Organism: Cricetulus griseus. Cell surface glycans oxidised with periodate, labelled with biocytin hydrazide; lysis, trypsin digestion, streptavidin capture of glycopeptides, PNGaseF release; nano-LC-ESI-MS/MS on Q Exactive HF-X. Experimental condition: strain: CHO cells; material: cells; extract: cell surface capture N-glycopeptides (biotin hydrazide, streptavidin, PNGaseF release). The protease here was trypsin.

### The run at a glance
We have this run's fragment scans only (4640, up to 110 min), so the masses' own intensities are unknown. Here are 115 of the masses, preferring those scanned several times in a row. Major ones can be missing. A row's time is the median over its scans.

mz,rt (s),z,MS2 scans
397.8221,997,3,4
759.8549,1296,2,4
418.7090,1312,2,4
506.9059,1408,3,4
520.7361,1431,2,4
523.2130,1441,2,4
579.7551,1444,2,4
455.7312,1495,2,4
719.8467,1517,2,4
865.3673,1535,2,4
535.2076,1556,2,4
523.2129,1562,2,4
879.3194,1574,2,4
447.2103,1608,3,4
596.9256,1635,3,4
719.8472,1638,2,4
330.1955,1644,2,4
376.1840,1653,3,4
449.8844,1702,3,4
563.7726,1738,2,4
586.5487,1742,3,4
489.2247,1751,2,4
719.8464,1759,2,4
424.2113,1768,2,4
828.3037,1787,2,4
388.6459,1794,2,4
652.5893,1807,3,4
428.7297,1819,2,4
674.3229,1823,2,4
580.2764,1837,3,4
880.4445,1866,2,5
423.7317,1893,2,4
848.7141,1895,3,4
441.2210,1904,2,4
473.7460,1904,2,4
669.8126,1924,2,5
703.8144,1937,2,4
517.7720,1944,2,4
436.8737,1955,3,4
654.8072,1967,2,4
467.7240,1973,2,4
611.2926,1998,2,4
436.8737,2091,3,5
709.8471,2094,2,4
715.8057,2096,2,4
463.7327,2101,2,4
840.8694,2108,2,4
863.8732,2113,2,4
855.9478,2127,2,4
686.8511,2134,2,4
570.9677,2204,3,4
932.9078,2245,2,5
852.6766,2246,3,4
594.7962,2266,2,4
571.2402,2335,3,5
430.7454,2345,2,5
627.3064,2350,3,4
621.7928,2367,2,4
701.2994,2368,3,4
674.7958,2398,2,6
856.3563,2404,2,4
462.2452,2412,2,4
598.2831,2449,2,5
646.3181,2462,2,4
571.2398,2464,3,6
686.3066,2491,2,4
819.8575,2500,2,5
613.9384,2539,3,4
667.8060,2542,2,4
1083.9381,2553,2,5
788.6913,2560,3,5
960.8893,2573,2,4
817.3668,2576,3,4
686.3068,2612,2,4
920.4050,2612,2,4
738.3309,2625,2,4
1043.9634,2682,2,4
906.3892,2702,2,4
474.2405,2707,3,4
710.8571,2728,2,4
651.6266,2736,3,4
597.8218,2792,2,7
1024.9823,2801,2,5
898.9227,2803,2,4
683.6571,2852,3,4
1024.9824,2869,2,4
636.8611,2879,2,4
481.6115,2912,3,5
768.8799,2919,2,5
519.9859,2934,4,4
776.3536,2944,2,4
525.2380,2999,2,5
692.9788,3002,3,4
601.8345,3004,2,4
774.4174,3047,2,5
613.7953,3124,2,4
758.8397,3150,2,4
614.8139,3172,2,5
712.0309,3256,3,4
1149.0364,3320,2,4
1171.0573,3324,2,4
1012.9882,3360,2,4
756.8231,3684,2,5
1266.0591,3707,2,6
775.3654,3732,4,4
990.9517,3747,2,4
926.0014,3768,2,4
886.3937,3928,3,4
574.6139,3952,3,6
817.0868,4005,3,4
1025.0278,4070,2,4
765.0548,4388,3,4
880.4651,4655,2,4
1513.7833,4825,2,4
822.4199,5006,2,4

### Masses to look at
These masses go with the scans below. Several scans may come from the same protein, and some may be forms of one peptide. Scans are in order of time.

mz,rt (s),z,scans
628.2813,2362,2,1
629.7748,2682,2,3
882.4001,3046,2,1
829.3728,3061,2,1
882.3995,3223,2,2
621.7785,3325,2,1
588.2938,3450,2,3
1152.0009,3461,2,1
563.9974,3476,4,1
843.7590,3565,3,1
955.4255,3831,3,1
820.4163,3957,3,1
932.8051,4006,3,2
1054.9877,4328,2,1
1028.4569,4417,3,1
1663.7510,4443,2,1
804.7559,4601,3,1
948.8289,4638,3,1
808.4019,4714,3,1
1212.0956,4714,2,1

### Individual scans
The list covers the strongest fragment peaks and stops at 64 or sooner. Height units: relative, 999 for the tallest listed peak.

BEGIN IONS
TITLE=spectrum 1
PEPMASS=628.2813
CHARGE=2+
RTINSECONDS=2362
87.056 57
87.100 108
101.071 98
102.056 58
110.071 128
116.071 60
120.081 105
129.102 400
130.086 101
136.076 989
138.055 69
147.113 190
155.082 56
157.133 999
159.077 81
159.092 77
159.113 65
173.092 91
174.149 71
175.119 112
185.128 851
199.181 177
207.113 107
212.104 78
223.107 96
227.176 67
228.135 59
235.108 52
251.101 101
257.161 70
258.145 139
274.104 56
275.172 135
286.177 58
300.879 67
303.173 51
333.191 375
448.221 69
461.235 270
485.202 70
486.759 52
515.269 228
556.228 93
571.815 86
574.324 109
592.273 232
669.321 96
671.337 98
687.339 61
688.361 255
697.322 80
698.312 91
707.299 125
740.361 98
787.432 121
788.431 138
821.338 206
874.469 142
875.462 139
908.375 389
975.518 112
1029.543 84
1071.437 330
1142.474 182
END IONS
Top hit: IAYSNN(deam)GSDWK (confidence 0.99)
Fragment assignments:
- 147.113: y1
- 333.191: y2
- 448.221: y3
- 592.273: y5
- 707.299: y6
- 821.338: y7
- 908.375: y8
- 1071.437: y9
- 1142.474: y10
- 185.128: b2
- 129.102: y1-H2O
- 130.086: y1-NH3
- 157.133: a2
- 207.113: int AY-CO
- 223.107: int YS-CO
- 235.108: int AY
- 251.101: int YS
- 87.056: N immonium
- 136.076: Y immonium
- 159.092: W immonium

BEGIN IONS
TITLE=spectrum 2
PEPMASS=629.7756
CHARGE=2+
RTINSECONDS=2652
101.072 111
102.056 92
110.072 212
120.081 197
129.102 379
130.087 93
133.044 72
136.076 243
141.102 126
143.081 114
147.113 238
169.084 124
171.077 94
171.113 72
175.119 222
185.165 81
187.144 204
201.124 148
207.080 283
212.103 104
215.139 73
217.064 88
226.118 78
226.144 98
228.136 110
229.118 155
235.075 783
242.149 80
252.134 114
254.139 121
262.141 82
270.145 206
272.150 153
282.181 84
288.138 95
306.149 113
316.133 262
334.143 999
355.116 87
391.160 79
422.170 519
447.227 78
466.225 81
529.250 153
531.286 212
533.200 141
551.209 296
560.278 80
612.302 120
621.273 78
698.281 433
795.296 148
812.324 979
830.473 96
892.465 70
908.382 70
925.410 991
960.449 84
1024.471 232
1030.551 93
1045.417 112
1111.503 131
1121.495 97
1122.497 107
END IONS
Top hit: M[+15.9949]SVINFEC[+58.0055]NK (confidence 0.90)
Fragment assignments:
- 147.113: y1
- 422.170: y3
- 551.209: y4
- 698.281: y5
- 812.324: y6
- 925.410: y7
- 1024.471: y8
- 1111.503: y9
- 235.075: b2
- 334.143: b3
- 447.227: b4
- 129.102: y1-H2O
- 130.087: y1-NH3
- 533.200: y4-H2O
- 795.296: y6-NH3
- 908.382: y7-NH3
- 171.077: b2-CH4SO
- 217.064: b2-H2O
- 270.145: b3-CH4SO
- 316.133: b3-H2O
- 207.080: a2
- 306.149: a3
- 228.136: int IN
- 391.160: int NFE
- 102.056: E immonium
- 120.081: F immonium

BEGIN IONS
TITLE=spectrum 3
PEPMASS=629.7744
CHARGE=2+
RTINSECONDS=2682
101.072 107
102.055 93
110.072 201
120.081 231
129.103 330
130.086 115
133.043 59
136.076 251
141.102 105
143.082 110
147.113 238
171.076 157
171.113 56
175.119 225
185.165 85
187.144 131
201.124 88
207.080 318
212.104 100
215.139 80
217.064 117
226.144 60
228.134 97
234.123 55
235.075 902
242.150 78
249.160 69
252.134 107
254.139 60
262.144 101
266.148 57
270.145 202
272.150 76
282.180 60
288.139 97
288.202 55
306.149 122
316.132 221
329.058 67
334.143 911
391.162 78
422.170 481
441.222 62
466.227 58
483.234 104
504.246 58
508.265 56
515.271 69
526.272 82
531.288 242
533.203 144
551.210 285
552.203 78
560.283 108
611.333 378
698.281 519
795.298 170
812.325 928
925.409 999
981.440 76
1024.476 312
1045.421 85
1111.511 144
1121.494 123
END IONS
The same precursor as scan 2. The peaks in common include scan 2's y1, y3, y4, y5, y6, y7, y8 and y9.
Top hit: M[+15.9949]SVINFEC[+58.0055]NK (confidence 0.90)
Fragment assignments:
- 147.113: y1
- 422.170: y3
- 551.210: y4
- 698.281: y5
- 812.325: y6
- 925.409: y7
- 1024.476: y8
- 1111.511: y9
- 235.075: b2
- 334.143: b3
- 129.103: y1-H2O
- 130.086: y1-NH3
- 533.203: y4-H2O
- 795.298: y6-NH3
- 171.076: b2-CH4SO
- 217.064: b2-H2O
- 270.145: b3-CH4SO
- 316.132: b3-H2O
- 207.080: a2
- 306.149: a3
- 228.134: int IN
- 391.162: int NFE
- 504.246: int INFE
- 102.055: E immonium
- 120.081: F immonium

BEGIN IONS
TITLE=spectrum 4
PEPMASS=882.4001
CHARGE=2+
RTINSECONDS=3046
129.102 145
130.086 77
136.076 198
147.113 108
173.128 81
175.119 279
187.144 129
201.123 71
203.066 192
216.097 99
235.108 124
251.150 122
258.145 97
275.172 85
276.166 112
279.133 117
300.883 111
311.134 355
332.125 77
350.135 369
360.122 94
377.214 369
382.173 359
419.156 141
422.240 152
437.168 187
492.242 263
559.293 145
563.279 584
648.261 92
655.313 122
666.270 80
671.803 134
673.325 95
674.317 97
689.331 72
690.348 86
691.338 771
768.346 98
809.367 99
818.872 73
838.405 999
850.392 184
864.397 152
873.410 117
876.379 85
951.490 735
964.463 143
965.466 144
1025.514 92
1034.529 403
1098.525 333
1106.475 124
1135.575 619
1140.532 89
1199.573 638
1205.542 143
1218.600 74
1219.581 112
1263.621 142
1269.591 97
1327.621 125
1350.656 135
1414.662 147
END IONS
Top hit: SDFSQTM(ox)LFQAN(deam)TTR (confidence 0.99)
Fragment assignments:
- 175.119: y1
- 276.166: y2
- 377.214: y3
- 492.242: y4
- 563.279: y5
- 691.338: y6
- 838.405: y7
- 951.490: y8
- 1098.525: y9
- 1199.573: y10
- 1327.621: y11
- 1414.662: y12
- 203.066: b2
- 350.135: b3
- 437.168: b4
- 666.270: b6
- 673.325: y6-H2O
- 674.317: y6-NH3
- 1034.529: y9-CH4SO
- 1135.575: y10-CH4SO
- 655.313: y11-H2O 2+
- 1350.656: y12-CH4SO
- 332.125: b3-H2O
- 419.156: b4-H2O
- 648.261: b6-H2O
- 216.097: int SQ
- 235.108: int FS

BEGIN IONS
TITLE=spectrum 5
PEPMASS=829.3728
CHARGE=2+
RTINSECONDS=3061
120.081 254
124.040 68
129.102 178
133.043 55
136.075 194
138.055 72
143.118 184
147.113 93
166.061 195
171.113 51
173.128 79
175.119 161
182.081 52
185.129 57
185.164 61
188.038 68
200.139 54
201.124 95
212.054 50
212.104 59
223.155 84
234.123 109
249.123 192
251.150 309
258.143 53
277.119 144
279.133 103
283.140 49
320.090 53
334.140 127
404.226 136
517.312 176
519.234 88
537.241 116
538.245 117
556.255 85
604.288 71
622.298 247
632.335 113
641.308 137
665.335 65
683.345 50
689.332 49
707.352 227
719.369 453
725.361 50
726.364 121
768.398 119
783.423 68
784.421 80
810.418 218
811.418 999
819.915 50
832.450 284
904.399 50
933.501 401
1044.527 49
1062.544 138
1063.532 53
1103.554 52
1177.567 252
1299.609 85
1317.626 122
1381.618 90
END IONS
Top hit: FEGM(ox)N(deam)ETLSN(deam)LTQR (confidence 0.99)
Fragment assignments:
- 175.119: y1
- 404.226: y3
- 517.312: y4
- 632.335: y5
- 719.369: y6
- 832.450: y7
- 933.501: y8
- 1062.544: y9
- 1177.567: y10
- 1381.618: y12
- 277.119: b2
- 334.140: b3
- 1044.527: y9-H2O
- 1317.626: y12-CH4SO
- 249.123: a2
- 320.090: int GM(ox)N(deam)
- 120.081: F immonium

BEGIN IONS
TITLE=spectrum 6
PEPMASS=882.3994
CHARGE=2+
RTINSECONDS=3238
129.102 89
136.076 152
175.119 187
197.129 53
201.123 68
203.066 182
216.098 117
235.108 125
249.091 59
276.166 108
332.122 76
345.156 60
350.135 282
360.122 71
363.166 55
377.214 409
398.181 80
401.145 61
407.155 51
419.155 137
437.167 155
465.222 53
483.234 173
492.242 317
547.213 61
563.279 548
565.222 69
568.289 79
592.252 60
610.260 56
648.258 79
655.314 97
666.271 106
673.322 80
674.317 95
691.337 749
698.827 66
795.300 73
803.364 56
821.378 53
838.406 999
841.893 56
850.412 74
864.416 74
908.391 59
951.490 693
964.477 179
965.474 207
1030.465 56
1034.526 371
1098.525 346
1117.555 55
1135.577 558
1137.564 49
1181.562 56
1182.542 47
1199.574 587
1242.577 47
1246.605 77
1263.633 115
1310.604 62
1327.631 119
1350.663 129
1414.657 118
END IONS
The same precursor as scan 4, but 3 min later. Recurring here: scan 4's y5, y6, y7, y8, y9, y10, y11 and y12.
Top hit: SDFSQTM(ox)LFQAN(deam)TTR (confidence 0.99)
Fragment assignments:
- 175.119: y1
- 276.166: y2
- 377.214: y3
- 492.242: y4
- 563.279: y5
- 691.337: y6
- 838.406: y7
- 951.490: y8
- 1098.525: y9
- 1199.574: y10
- 1327.631: y11
- 1414.657: y12
- 203.066: b2
- 350.135: b3
- 437.167: b4
- 565.222: b5
- 666.271: b6
- 673.322: y6-H2O
- 674.317: y6-NH3
- 821.378: y7-NH3
- 1034.526: y9-CH4SO
- 1135.577: y10-CH4SO
- 1181.562: y10-H2O
- 1182.542: y10-NH3
- 1263.633: y11-CH4SO
- 1310.604: y11-NH3
- 655.314: y11-H2O 2+
- 1350.663: y12-CH4SO
- 698.827: y12-H2O 2+
- 332.122: b3-H2O
- 419.155: b4-H2O
- 547.213: b5-H2O
- 648.258: b6-H2O
- 795.300: b7-H2O
- 908.391: b8-H2O
- 216.098: int SQ
- 235.108: int FS
- 249.091: int TM(ox)
- 345.156: int FSQ-H2O
- 363.166: int FSQ

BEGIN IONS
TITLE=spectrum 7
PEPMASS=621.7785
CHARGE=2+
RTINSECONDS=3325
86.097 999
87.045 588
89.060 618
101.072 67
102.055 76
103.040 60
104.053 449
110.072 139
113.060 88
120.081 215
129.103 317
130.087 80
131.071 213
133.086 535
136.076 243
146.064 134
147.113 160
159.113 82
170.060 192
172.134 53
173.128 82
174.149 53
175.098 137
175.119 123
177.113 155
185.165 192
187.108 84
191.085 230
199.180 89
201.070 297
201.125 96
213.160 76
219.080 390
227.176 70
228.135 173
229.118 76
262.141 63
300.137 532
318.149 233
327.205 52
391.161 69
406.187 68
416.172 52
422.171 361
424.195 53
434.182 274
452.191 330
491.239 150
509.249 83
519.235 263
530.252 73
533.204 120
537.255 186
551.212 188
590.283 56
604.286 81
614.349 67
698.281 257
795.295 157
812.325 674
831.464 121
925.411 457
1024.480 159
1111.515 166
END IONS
Compared with scan 3, this peptide measures about 15.99 Da lighter. Shared peaks include that scan's y1, y3, y4, y5, y6, y7, y8 and y9. Moved by the same mass: that scan's b2 to 219.080, b3 to 318.149.
Top hit: MSVINFEC[+58.0055]NK (confidence 0.90)
Fragment assignments:
- 147.113: y1
- 422.171: y3
- 551.212: y4
- 698.281: y5
- 812.325: y6
- 925.411: y7
- 1024.480: y8
- 1111.515: y9
- 219.080: b2
- 318.149: b3
- 129.103: y1-H2O
- 130.087: y1-NH3
- 533.204: y4-H2O
- 795.295: y6-NH3
- 201.070: b2-H2O
- 300.137: b3-H2O
- 191.085: a2
- 159.113: int SV-CO
- 185.165: int VI-CO
- 187.108: int SV
- 213.160: int VI
- 228.135: int IN
- 327.205: int VIN
- 391.161: int NFE
- 86.097: L/I immonium
- 102.055: E immonium
- 104.053: M immonium
- 120.081: F immonium

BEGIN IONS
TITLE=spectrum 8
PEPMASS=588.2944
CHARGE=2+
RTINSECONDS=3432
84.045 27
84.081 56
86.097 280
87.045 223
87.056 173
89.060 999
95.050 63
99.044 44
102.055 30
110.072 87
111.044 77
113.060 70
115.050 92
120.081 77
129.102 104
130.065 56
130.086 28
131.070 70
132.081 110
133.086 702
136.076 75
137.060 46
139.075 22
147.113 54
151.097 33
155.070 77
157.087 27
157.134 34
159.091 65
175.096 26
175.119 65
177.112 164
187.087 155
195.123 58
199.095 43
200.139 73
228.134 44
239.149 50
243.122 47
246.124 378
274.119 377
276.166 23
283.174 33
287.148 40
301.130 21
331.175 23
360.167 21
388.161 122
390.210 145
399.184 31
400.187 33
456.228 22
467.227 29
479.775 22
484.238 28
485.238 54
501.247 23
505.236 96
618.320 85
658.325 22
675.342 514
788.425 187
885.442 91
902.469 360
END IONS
Top hit: SWNLGLN(deam)NTR (confidence 0.98)
Fragment assignments:
- 175.119: y1
- 276.166: y2
- 390.210: y3
- 505.236: y4
- 618.320: y5
- 675.342: y6
- 788.425: y7
- 902.469: y8
- 274.119: b2
- 388.161: b3
- 501.247: b4
- 885.442: y8-NH3
- 246.124: a2
- 360.167: a3
- 86.097: L/I immonium
- 87.056: N immonium
- 159.091: W immonium

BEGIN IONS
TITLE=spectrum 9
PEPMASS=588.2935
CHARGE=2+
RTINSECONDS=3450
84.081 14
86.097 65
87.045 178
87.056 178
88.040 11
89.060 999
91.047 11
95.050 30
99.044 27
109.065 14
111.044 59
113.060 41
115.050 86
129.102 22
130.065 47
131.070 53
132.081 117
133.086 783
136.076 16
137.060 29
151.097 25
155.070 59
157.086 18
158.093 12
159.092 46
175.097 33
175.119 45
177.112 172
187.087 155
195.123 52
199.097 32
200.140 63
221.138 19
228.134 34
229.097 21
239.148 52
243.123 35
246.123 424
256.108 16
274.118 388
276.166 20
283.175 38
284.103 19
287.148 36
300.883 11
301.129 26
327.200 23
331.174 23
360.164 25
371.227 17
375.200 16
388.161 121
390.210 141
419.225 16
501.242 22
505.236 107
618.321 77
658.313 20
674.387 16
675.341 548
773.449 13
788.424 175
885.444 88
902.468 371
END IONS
The same precursor as scan 8 and at about the same time. The peaks in common include scan 8's y1, y2, y3, y4, y5, y6, y7 and y8.
Top hit: SWNLGLN(deam)NTR (confidence 0.98)
Fragment assignments:
- 175.119: y1
- 276.166: y2
- 390.210: y3
- 505.236: y4
- 618.321: y5
- 675.341: y6
- 788.424: y7
- 902.468: y8
- 274.118: b2
- 388.161: b3
- 501.242: b4
- 158.093: y1-NH3
- 658.313: y6-NH3
- 885.444: y8-NH3
- 256.108: b2-H2O
- 246.123: a2
- 360.164: a3
- 200.140: int NL-CO
- 228.134: int NL
- 301.129: int WN
- 86.097: L/I immonium
- 87.056: N immonium
- 159.092: W immonium

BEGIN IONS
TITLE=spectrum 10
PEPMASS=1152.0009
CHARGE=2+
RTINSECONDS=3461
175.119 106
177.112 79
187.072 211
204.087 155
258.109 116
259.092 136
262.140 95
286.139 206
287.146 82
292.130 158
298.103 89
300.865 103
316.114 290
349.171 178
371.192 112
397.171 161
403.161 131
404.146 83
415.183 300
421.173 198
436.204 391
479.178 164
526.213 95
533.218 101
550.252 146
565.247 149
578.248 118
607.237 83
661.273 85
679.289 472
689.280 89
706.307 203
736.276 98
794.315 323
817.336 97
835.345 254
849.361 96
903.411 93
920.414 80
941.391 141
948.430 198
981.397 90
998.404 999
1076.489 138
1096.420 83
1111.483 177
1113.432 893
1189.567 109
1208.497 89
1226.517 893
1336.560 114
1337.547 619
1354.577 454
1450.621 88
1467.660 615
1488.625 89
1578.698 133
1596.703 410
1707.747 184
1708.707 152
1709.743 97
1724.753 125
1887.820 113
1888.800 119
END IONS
Top hit: VGEEYQELQLDGFDNESSN(deam)K picked at isotope +1 (confidence 0.90)
Fragment assignments:
- 262.140: y2
- 349.171: y3
- 436.204: y4
- 565.247: y5
- 679.289: y6
- 794.315: y7
- 941.391: y8
- 998.404: y9
- 1113.432: y10
- 1226.517: y11
- 1354.577: y12
- 1467.660: y13
- 1596.703: y14
- 1724.753: y15
- 1887.820: y16
- 286.139: b3
- 415.183: b4
- 578.248: b5
- 706.307: b6
- 835.345: b7
- 948.430: b8
- 1076.489: b9
- 1189.567: b10
- 661.273: y6-H2O
- 1208.497: y11-H2O
- 1336.560: y12-H2O
- 1337.547: y12-NH3
- 1450.621: y13-NH3
- 1578.698: y14-H2O
- 1707.747: y15-NH3
- 397.171: b4-H2O
- 689.280: b6-NH3
- 817.336: b7-H2O
- 550.252: a5
- 187.072: int GE
- 258.109: int QE
- 259.092: int EE
- 292.130: int YQ
- 298.103: int GEE-H2O
- 316.114: int GEE
- 371.192: int QEL
- 403.161: int EYQ-H2O
- 421.173: int EYQ
- 479.178: int GEEY

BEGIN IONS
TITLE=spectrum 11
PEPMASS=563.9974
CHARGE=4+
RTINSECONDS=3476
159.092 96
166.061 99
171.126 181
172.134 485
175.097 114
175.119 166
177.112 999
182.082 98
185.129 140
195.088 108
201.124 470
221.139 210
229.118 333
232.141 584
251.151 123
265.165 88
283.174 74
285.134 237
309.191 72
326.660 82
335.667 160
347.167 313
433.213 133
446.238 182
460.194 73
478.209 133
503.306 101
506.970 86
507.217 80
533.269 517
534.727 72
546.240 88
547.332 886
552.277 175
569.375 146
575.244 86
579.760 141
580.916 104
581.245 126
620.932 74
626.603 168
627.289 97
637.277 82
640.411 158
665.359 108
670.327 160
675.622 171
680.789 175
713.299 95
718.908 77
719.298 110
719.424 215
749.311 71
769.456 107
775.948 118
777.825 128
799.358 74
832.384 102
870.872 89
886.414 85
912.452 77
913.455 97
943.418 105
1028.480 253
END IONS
Top hit: VEFHWGHSN(deam)GSAGSEHSVN(deam)GR (confidence 0.98)
Fragment assignments:
- 175.119: y1
- 232.141: y2
- 347.167: y3
- 446.238: y4
- 533.269: y5
- 670.327: y6
- 335.667: y6 2+
- 943.418: y9
- 579.760: y12 2+
- 637.277: y13 2+
- 680.789: y14 2+
- 749.311: y15 2+
- 777.825: y16 2+
- 870.872: y17 2+
- 580.916: y17 3+
- 626.603: y18 3+
- 675.622: y19 3+
- 506.970: y19 4+
- 229.118: b2
- 326.660: y6-H2O 2+
- 719.298: b14-NH3 2+
- 201.124: a2
- 195.088: int GH
- 285.134: int FH
- 159.092: W immonium
- 507.217: y19 4+ M+1
- 581.245: y17 3+ M+1

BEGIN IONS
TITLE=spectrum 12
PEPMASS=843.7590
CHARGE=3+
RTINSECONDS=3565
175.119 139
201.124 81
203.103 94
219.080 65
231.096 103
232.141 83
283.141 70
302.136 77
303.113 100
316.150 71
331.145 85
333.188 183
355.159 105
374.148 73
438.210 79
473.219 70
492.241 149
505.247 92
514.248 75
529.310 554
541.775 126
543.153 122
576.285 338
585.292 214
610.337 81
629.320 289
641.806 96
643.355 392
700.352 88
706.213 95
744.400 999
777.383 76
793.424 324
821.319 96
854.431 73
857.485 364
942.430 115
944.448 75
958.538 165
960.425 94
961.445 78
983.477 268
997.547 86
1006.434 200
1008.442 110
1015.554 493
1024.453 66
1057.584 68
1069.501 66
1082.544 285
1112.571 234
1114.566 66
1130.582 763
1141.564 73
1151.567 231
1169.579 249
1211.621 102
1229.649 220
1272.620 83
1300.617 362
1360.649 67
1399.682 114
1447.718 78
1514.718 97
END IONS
Top hit: AAC[+58.0055]AVRPQEVSMVNGTLTNPVTGR (confidence 0.90)
Fragment assignments:
- 175.119: y1
- 232.141: y2
- 333.188: y3
- 529.310: y5
- 643.355: y6
- 744.400: y7
- 857.485: y8
- 958.538: y9
- 1015.554: y10
- 1514.718: b14
- 997.547: y10-H2O
- 1112.571: y11-NH3
- 316.150: int EVS
- 355.159: int PQE

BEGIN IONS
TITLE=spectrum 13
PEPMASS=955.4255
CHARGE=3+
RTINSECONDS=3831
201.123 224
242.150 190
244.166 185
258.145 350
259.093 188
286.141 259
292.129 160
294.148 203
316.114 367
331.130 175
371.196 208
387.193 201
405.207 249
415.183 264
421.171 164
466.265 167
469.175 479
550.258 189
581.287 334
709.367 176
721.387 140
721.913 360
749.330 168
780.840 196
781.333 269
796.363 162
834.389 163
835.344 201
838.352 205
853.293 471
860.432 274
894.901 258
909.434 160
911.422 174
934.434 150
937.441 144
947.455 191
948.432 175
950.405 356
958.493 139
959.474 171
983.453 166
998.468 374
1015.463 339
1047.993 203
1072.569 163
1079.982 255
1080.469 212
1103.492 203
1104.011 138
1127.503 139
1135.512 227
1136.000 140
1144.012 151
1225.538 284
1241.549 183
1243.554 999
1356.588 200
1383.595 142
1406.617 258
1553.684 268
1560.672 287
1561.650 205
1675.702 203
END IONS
Top hit: VGEEYQELQLDGFDNESSN(deam)KTWM(ox)K (confidence 0.95)
Fragment assignments:
- 294.148: y2
- 709.367: y5
- 911.422: y7
- 998.468: y8
- 1127.503: y9
- 1241.549: y10
- 1356.588: y11
- 1560.672: y13
- 780.840: y13 2+
- 1675.702: y14
- 838.352: y14 2+
- 894.901: y15 2+
- 1015.463: y17 2+
- 1079.982: y18 2+
- 1144.012: y19 2+
- 1225.538: y20 2+
- 286.141: b3
- 415.183: b4
- 835.344: b7
- 948.432: b8
- 950.405: y16-NH3 2+
- 1047.993: y18-CH4SO 2+
- 1135.512: y19-NH3 2+
- 258.145: a3
- 316.114: int GEE
- 421.171: int EYQ

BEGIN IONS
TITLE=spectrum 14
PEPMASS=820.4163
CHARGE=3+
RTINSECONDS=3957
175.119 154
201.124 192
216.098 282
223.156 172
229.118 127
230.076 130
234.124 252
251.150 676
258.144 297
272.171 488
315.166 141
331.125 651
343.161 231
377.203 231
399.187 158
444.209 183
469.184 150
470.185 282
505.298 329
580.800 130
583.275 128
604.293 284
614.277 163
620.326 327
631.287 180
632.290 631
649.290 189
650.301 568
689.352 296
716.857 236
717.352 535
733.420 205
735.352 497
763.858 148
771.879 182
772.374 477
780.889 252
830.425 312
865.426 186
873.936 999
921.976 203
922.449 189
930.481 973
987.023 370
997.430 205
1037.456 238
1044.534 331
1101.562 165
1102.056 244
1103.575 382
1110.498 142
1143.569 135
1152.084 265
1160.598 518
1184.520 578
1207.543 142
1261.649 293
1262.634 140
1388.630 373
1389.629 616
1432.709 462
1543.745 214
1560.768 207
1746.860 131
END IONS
Top hit: GVTNDLLSVQGNTGPSWIN(deam)KTEK (confidence 0.99)
Fragment assignments:
- 377.203: y3
- 505.298: y4
- 620.326: y5
- 733.420: y6
- 1103.575: y9
- 1160.598: y10
- 580.800: y10 2+
- 1261.649: y11
- 1432.709: y13
- 716.857: y13 2+
- 1560.768: y14
- 780.889: y14 2+
- 830.425: y15 2+
- 1746.860: y16
- 873.936: y16 2+
- 930.481: y17 2+
- 987.023: y18 2+
- 1044.534: y19 2+
- 1101.562: y20 2+
- 1152.084: y21 2+
- 258.144: b3
- 1143.569: y10-NH3
- 1543.745: y14-NH3
- 771.879: y14-H2O 2+
- 772.374: y14-NH3 2+
- 865.426: y16-NH3 2+
- 921.976: y17-NH3 2+
- 470.185: b5-NH3
- 583.275: b6-NH3
- 201.124: int VT
- 216.098: int TN
- 229.118: int DL
- 230.076: int ND
- 315.166: int VTN
- 331.125: int TND
- 343.161: int NDL
- 444.209: int TNDL
- 1102.056: y20 2+ M+1

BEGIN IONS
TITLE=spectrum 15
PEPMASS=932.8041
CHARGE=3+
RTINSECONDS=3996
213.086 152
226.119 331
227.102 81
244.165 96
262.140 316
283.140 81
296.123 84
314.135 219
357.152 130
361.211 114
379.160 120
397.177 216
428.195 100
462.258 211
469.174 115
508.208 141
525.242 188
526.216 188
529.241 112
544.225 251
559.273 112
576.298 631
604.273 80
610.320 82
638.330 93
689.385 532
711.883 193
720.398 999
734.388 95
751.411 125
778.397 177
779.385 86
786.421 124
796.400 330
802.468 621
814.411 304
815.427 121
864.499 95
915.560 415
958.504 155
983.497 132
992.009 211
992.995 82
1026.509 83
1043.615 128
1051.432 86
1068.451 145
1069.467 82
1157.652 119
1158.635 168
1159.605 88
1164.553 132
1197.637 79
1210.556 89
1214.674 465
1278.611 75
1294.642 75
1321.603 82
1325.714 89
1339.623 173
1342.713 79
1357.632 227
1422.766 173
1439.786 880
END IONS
Top hit: WSTATGPLPN(deam)TTEPQGNQLLINTVDK (confidence 0.90)
Fragment assignments:
- 262.140: y2
- 361.211: y3
- 462.258: y4
- 576.298: y5
- 689.385: y6
- 802.468: y7
- 915.560: y8
- 1043.615: y9
- 1157.652: y10
- 1214.674: y11
- 1439.786: y13
- 720.398: y13 2+
- 992.009: y18 2+
- 604.273: b6
- 814.411: b8
- 1357.632: b13
- 559.273: y5-NH3
- 1197.637: y11-NH3
- 1325.714: y12-NH3
- 1422.766: y13-NH3
- 711.883: y13-NH3 2+
- 983.497: y18-NH3 2+
- 357.152: b3-H2O
- 428.195: b4-H2O
- 529.241: b5-H2O
- 796.400: b8-H2O
- 1339.623: b13-H2O
- 786.421: a8
- 213.086: int PN(deam)
- 226.119: int PQ
- 227.102: int EP
- 283.140: int PQG
- 296.123: int PN(deam)T-H2O
- 314.135: int PN(deam)T
- 525.242: int PQGNQ
- 544.225: int PN(deam)TTE
- 638.330: int PQGNQL

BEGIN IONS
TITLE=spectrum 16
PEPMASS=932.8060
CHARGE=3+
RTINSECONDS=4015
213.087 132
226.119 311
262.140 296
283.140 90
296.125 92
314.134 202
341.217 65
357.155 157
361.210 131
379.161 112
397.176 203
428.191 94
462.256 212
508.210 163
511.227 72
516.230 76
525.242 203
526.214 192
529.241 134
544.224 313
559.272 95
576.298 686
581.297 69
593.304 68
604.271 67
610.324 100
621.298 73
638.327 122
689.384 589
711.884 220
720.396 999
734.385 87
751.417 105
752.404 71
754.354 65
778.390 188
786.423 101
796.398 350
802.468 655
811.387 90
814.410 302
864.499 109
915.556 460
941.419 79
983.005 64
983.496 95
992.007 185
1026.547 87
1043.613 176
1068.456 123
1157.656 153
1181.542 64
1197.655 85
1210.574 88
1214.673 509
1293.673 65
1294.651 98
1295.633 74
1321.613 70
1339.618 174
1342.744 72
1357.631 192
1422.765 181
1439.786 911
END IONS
The same precursor as scan 15 and at about the same time. Recurring here: scan 15's y7, y8, y9, y10, y11, y13, y13 2+ and y18 2+.
Top hit: WSTATGPLPN(deam)TTEPQGNQLLINTVDK (confidence 0.90)
Fragment assignments:
- 262.140: y2
- 361.210: y3
- 462.256: y4
- 576.298: y5
- 689.384: y6
- 802.468: y7
- 915.556: y8
- 1043.613: y9
- 1157.656: y10
- 1214.673: y11
- 1342.744: y12
- 1439.786: y13
- 720.396: y13 2+
- 992.007: y18 2+
- 604.271: b6
- 814.410: b8
- 1357.631: b13
- 559.272: y5-NH3
- 1197.655: y11-NH3
- 1422.765: y13-NH3
- 711.884: y13-NH3 2+
- 983.005: y18-H2O 2+
- 983.496: y18-NH3 2+
- 357.155: b3-H2O
- 428.191: b4-H2O
- 529.241: b5-H2O
- 796.398: b8-H2O
- 1210.574: b12-H2O
- 1339.618: b13-H2O
- 213.087: int PN(deam)
- 226.119: int PQ
- 283.140: int PQG
- 296.125: int PN(deam)T-H2O
- 314.134: int PN(deam)T
- 341.217: int LIN
- 525.242: int PQGNQ
- 544.224: int PN(deam)TTE
- 638.327: int PQGNQL

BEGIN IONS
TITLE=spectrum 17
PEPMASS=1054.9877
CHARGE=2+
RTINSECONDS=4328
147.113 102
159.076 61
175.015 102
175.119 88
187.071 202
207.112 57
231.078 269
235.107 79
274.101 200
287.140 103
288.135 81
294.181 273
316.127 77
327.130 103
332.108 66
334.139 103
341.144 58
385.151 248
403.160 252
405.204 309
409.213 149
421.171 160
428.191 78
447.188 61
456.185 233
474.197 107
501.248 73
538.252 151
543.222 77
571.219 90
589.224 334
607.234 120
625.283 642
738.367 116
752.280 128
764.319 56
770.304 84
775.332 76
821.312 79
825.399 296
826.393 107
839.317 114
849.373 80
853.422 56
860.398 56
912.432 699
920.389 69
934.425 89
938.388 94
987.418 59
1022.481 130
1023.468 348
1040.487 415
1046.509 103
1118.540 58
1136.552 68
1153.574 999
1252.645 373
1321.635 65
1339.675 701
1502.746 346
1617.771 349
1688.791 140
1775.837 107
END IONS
Top hit: EGFSAN(deam)YSVLQSSISEDFK (confidence 0.99)
Fragment assignments:
- 147.113: y1
- 294.181: y2
- 409.213: y3
- 538.252: y4
- 625.283: y5
- 738.367: y6
- 825.399: y7
- 912.432: y8
- 1040.487: y9
- 1153.574: y10
- 1252.645: y11
- 1339.675: y12
- 1502.746: y13
- 1617.771: y14
- 1688.791: y15
- 1775.837: y16
- 187.071: b2
- 334.139: b3
- 421.171: b4
- 607.234: b6
- 770.304: b7
- 1022.481: y9-H2O
- 1023.468: y9-NH3
- 1136.552: y10-NH3
- 316.127: b3-H2O
- 403.160: b4-H2O
- 474.197: b5-H2O
- 589.224: b6-H2O
- 839.317: b8-H2O
- 938.388: b9-H2O
- 159.076: a2
- 207.112: int FS-CO
- 235.107: int FS
- 274.101: int SAN(deam)
- 332.108: int SED

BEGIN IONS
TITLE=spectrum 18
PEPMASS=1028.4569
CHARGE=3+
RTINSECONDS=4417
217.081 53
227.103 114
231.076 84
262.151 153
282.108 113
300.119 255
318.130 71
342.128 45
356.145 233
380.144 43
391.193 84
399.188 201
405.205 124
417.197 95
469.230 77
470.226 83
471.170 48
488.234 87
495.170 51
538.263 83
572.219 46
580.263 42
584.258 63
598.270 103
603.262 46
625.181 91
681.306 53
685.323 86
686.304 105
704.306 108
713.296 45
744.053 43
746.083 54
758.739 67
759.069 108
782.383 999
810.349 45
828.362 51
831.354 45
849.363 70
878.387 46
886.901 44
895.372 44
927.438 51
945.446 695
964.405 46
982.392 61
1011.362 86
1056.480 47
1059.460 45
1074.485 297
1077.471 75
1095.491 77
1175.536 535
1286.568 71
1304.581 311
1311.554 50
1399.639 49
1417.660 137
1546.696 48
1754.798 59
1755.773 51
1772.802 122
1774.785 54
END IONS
Top hit: N(deam)TTVADTYN(deam)ITDPEELETEYPFFESR (confidence 0.98)
Fragment assignments:
- 262.151: y2
- 391.193: y3
- 538.263: y4
- 685.323: y5
- 782.383: y6
- 945.446: y7
- 1074.485: y8
- 1175.536: y9
- 1304.581: y10
- 1417.660: y11
- 1546.696: y12
- 1772.802: y14
- 886.901: y14 2+
- 217.081: b2
- 318.130: b3
- 417.197: b4
- 488.234: b5
- 603.262: b6
- 704.306: b7
- 982.392: b9
- 1095.491: b10
- 1311.554: b12
- 927.438: y7-H2O
- 1056.480: y8-H2O
- 1286.568: y10-H2O
- 1399.639: y11-H2O
- 1754.798: y14-H2O
- 1755.773: y14-NH3
- 878.387: y14-NH3 2+
- 300.119: b3-H2O
- 399.188: b4-H2O
- 470.226: b5-H2O
- 686.304: b7-H2O
- 849.363: b8-H2O
- 1077.471: b10-H2O
- 227.103: int PE
- 342.128: int DPE
- 356.145: int PEE
- 380.144: int DTY
- 469.230: int PEEL
- 471.170: int DPEE
- 495.170: int DTYN(deam)
- 598.270: int PEELE

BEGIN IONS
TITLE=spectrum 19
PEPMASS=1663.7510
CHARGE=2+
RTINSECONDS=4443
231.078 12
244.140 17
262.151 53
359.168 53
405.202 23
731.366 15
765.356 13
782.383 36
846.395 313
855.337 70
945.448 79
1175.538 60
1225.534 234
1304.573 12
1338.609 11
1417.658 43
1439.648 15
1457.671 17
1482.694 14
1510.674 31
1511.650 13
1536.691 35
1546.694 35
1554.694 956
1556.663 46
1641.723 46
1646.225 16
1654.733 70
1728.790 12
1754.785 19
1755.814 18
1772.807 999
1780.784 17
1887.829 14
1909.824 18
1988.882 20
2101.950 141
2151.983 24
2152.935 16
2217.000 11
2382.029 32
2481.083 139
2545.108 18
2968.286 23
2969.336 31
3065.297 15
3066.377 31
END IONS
Compared with scan 18, the neutral mass is about 243.14 Da heavier. Shared peaks include scan 18's y2, y6, y7, y9, y10, y11, y12 and y14. Moved by the same mass: that scan's b5 to 731.366 (b7 here), b6 to 846.395 (b8 here), b9 to 1225.534 (b11 here), b10 to 1338.609 (b12 here), b12 to 1554.694 (b14 here).
Top hit: SRN(deam)TTVADTYN(deam)ITDPEELETEYPFFESR (confidence 0.98)
Fragment assignments:
- 262.151: y2
- 782.383: y6
- 945.448: y7
- 1175.538: y9
- 1304.573: y10
- 1417.658: y11
- 1546.694: y12
- 1772.807: y14
- 1887.829: y15
- 1988.882: y16
- 2101.950: y17
- 2217.000: y18
- 2481.083: y20
- 2968.286: y25
- 244.140: b2
- 359.168: b3
- 731.366: b7
- 846.395: b8
- 1225.534: b11
- 1338.609: b12
- 1439.648: b13
- 1554.694: b14
- 1780.784: b16
- 1909.824: b17
- 2151.983: b19
- 2382.029: b21
- 2545.108: b22
- 3065.297: b26
- 765.356: y6-NH3
- 1754.785: y14-H2O
- 3066.377: y26-NH3
- 1536.691: b14-H2O
- 1654.733: prec-H2O 2+

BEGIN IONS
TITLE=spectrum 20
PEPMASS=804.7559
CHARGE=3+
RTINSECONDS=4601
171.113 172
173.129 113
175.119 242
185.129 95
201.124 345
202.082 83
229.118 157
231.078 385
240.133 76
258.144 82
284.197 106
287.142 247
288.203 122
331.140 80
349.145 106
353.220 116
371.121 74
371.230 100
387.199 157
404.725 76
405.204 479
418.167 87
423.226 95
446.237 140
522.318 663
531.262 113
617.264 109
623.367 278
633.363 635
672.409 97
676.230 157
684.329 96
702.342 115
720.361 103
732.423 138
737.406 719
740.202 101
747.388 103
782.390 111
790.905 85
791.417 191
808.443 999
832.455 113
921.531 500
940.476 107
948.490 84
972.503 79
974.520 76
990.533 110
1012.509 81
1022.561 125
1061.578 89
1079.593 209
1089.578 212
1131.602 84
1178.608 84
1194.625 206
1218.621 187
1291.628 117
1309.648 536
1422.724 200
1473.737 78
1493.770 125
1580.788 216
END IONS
Top hit: LGLSFNSISAIDN(deam)GTLANTPHLR (confidence 0.99)
Fragment assignments:
- 175.119: y1
- 288.203: y2
- 522.318: y4
- 623.367: y5
- 737.406: y6
- 808.443: y7
- 404.725: y7 2+
- 921.531: y8
- 1022.561: y9
- 1079.593: y10
- 1194.625: y11
- 1309.648: y12
- 1422.724: y13
- 1493.770: y14
- 747.388: y14 2+
- 1580.788: y15
- 790.905: y15 2+
- 171.113: b2
- 284.197: b3
- 371.230: b4
- 832.455: b8
- 990.533: b10
- 1218.621: b12
- 791.417: y7-NH3
- 1061.578: y10-H2O
- 1291.628: y12-H2O
- 782.390: y15-NH3 2+
- 1012.509: y19-H2O 2+
- 353.220: b4-H2O
- 702.342: b7-NH3
- 972.503: b10-H2O
- 1473.737: b15-H2O
- 173.129: int LS-CO
- 185.129: int AI
- 201.124: int LS
- 202.082: int NS
- 229.118: int ID
- 240.133: int GLS-H2O
- 258.144: int GLS

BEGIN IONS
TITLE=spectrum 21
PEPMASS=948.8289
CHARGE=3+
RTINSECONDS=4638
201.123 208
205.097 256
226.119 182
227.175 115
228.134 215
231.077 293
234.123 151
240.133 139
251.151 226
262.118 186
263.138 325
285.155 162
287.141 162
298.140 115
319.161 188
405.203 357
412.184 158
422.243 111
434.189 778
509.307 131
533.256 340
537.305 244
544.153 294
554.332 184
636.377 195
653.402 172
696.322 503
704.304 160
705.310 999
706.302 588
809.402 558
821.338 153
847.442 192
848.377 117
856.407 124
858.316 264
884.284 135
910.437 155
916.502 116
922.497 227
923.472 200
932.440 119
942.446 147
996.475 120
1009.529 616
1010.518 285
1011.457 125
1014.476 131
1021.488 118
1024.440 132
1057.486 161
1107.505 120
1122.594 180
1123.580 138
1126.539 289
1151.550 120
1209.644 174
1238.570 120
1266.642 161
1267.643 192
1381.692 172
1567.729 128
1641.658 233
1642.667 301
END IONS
Top hit: GLNLGVVQISPQADAN(deam)GSLSILYVN(deam)GDK (confidence 0.90)
Fragment assignments:
- 319.161: y3
- 434.189: y4
- 533.256: y5
- 696.322: y6
- 809.402: y7
- 405.203: y7 2+
- 922.497: y8
- 1009.529: y9
- 1122.594: y10
- 1209.644: y11
- 1266.642: y12
- 1381.692: y13
- 1567.729: y15
- 932.440: y18 2+
- 285.155: b3
- 554.332: b6
- 653.402: b7
- 537.305: b6-NH3
- 636.377: b7-NH3
- 412.184: int PQAD
- 1267.643: y12 M+1

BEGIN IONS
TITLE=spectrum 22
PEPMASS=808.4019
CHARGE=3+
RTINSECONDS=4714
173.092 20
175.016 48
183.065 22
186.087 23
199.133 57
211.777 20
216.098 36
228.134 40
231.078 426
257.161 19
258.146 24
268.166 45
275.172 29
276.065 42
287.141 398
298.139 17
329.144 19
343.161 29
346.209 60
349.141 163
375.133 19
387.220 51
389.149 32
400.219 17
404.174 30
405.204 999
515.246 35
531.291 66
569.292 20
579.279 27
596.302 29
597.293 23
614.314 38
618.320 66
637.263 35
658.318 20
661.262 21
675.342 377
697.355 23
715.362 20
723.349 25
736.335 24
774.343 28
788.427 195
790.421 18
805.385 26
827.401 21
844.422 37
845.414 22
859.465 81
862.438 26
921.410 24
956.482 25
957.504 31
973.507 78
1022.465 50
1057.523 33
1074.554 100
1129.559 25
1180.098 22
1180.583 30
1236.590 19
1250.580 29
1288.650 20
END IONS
Top hit: ATLNN[+0.9840]VTFLC[+58.0055]NVTNALGSGQAQK (confidence 0.80) / ATLN[+0.9840]NVTFLC[+58.0055]NVTNALGSGQAQK (confidence 0.10)
Positional isomers that this scan does not fully resolve.
Fragment assignments (top candidate):
- 275.172: y2
- 346.209: y3
- 531.291: y5
- 618.320: y6
- 675.342: y7
- 788.427: y8
- 859.465: y9
- 973.507: y10
- 1074.554: y11
- 173.092: b2
- 400.219: b4
- 515.246: b5
- 614.314: b6
- 715.362: b7
- 862.438: b8
- 1250.580: b11
- 257.161: y2-H2O
- 258.146: y2-NH3
- 658.318: y7-NH3
- 956.482: y10-NH3
- 1057.523: y11-NH3
- 268.166: b3-H2O
- 596.302: b6-H2O
- 597.293: b6-NH3
- 697.355: b7-H2O
- 844.422: b8-H2O
- 957.504: b9-H2O
- 329.144: int NN[+0.9840]V
- 343.161: int LNN[+0.9840]
- 375.133: int C[+58.0055]NV
- 389.149: int LC[+58.0055]N

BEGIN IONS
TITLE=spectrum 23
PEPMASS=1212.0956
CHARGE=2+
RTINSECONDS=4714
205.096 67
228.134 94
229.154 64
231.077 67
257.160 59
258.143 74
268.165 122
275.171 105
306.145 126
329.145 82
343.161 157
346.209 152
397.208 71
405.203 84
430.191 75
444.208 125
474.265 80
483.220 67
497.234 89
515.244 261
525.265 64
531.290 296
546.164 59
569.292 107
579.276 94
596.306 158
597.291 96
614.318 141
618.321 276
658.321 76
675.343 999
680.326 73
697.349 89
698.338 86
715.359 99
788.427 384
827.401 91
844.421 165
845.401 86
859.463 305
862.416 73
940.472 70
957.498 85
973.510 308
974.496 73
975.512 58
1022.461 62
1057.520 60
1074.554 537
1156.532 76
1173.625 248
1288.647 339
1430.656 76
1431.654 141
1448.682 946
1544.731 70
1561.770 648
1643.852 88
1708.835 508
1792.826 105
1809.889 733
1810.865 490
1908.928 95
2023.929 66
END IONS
Top hit: ATLN[+0.9840]NVTFLC[+58.0055]NVTNALGSGQAQK (confidence 0.55) / ATLNN[+0.9840]VTFLC[+58.0055]NVTNALGSGQAQK (confidence 0.35)
Positional isomers that this scan does not fully resolve.
Fragment assignments (top candidate):
- 275.171: y2
- 346.209: y3
- 474.265: y4
- 531.290: y5
- 618.321: y6
- 675.343: y7
- 788.427: y8
- 859.463: y9
- 973.510: y10
- 1074.554: y11
- 1173.625: y12
- 1448.682: y14
- 1561.770: y15
- 1708.835: y16
- 1809.889: y17
- 1908.928: y18
- 515.244: b5
- 614.318: b6
- 715.359: b7
- 975.512: b9
- 257.160: y2-H2O
- 258.143: y2-NH3
- 658.321: y7-NH3
- 1057.520: y11-NH3
- 1430.656: y14-H2O
- 1431.654: y14-NH3
- 1544.731: y15-NH3
- 268.165: b3-H2O
- 497.234: b5-H2O
- 596.306: b6-H2O
- 597.291: b6-NH3
- 697.349: b7-H2O
- 698.338: b7-NH3
- 844.421: b8-H2O
- 845.401: b8-NH3
- 957.498: b9-H2O
- 329.145: int N[+0.9840]NV
- 343.161: int LN[+0.9840]N
- 430.191: int N[+0.9840]NVT
- 444.208: int TLN[+0.9840]N

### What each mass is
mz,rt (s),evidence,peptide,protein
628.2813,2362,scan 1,IAYSNN(deam)GSDWK,Nrp1
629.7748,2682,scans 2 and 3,M[+15.9949]SVINFEC[+58.0055]NK,Igf2r
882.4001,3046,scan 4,SDFSQTM(ox)LFQAN(deam)TTR,Ptprg
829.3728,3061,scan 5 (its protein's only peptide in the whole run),FEGM(ox)N(deam)ETLSN(deam)LTQR,Efcab14 (rests on one peptide)
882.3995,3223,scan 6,SDFSQTM(ox)LFQAN(deam)TTR,Ptprg
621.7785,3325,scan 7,MSVINFEC[+58.0055]NK,Igf2r
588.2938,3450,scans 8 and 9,SWNLGLN(deam)NTR,Igf2r
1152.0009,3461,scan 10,VGEEYQELQLDGFDNESSN(deam)K picked at isotope +1,Ptprg
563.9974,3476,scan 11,VEFHWGHSN(deam)GSAGSEHSVN(deam)GR,Ptprg
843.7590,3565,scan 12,AAC[+58.0055]AVRPQEVSMVNGTLTNPVTGR,Igf2r
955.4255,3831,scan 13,VGEEYQELQLDGFDNESSN(deam)KTWM(ox)K,Ptprg
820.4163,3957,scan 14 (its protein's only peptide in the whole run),GVTNDLLSVQGNTGPSWIN(deam)KTEK,Poglut3 (rests on one peptide)
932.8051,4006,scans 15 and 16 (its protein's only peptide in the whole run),WSTATGPLPN(deam)TTEPQGNQLLINTVDK,Poliovirus receptor isoform X2 (A0A9J7JY11) (rests on one peptide)
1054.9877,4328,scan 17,EGFSAN(deam)YSVLQSSISEDFK,Nrp1
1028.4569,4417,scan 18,N(deam)TTVADTYN(deam)ITDPEELETEYPFFESR,Igf1r
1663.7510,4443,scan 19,SRN(deam)TTVADTYN(deam)ITDPEELETEYPFFESR,Igf1r
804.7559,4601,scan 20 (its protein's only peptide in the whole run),LGLSFNSISAIDN(deam)GTLANTPHLR,Decorin (A0A061IKY1) (rests on one peptide)
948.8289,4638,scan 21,GLNLGVVQISPQADAN(deam)GSLSILYVN(deam)GDK,Igf2r
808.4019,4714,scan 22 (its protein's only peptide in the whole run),ATLNN[+0.9840]VTFLC[+58.0055]NVTNALGSGQAQK (site uncertain),Poliovirus receptor isoform X2 (A0A9J7JY11) (rests on one peptide)
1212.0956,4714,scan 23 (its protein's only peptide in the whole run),ATLN[+0.9840]NVTFLC[+58.0055]NVTNALGSGQAQK (site uncertain),Poliovirus receptor isoform X2 (A0A9J7JY11) (rests on one peptide)

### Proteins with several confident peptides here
- Scans 1 and 17: 2 peptides of Neuropilin (Nrp1, G3HZ57). These scans cover residues 256-274 and 517-527 of its 923 residues.
- Scans 2, 3, 7, 8, 9, 12 and 21: 4 peptides of Cation-independent mannose-6-phosphate receptor (Igf2r, A0A8C2MX50). These scans cover residues 427-436, 688-697, 1149-1176 and 2124-2147 of its 2491 residues.
- Scans 4, 6, 10, 11 and 13: 4 peptides of Receptor-type tyrosine-protein phosphatase gamma (Ptprg, A0A8C2MZ43). These scans cover residues 95-118, 148-168 and 433-447 of its 1443 residues.
- Scans 15, 16, 22 and 23: 2 peptides of Poliovirus receptor isoform X2 (LOC100774974, A0A9J7JY11). These scans cover residues 282-330 of its 405 residues.
- Scans 18 and 19: 2 peptides of Tyrosine-protein kinase receptor (Igf1r, A0A8C2N2R2). These scans cover residues 755-782 of its 1371 residues.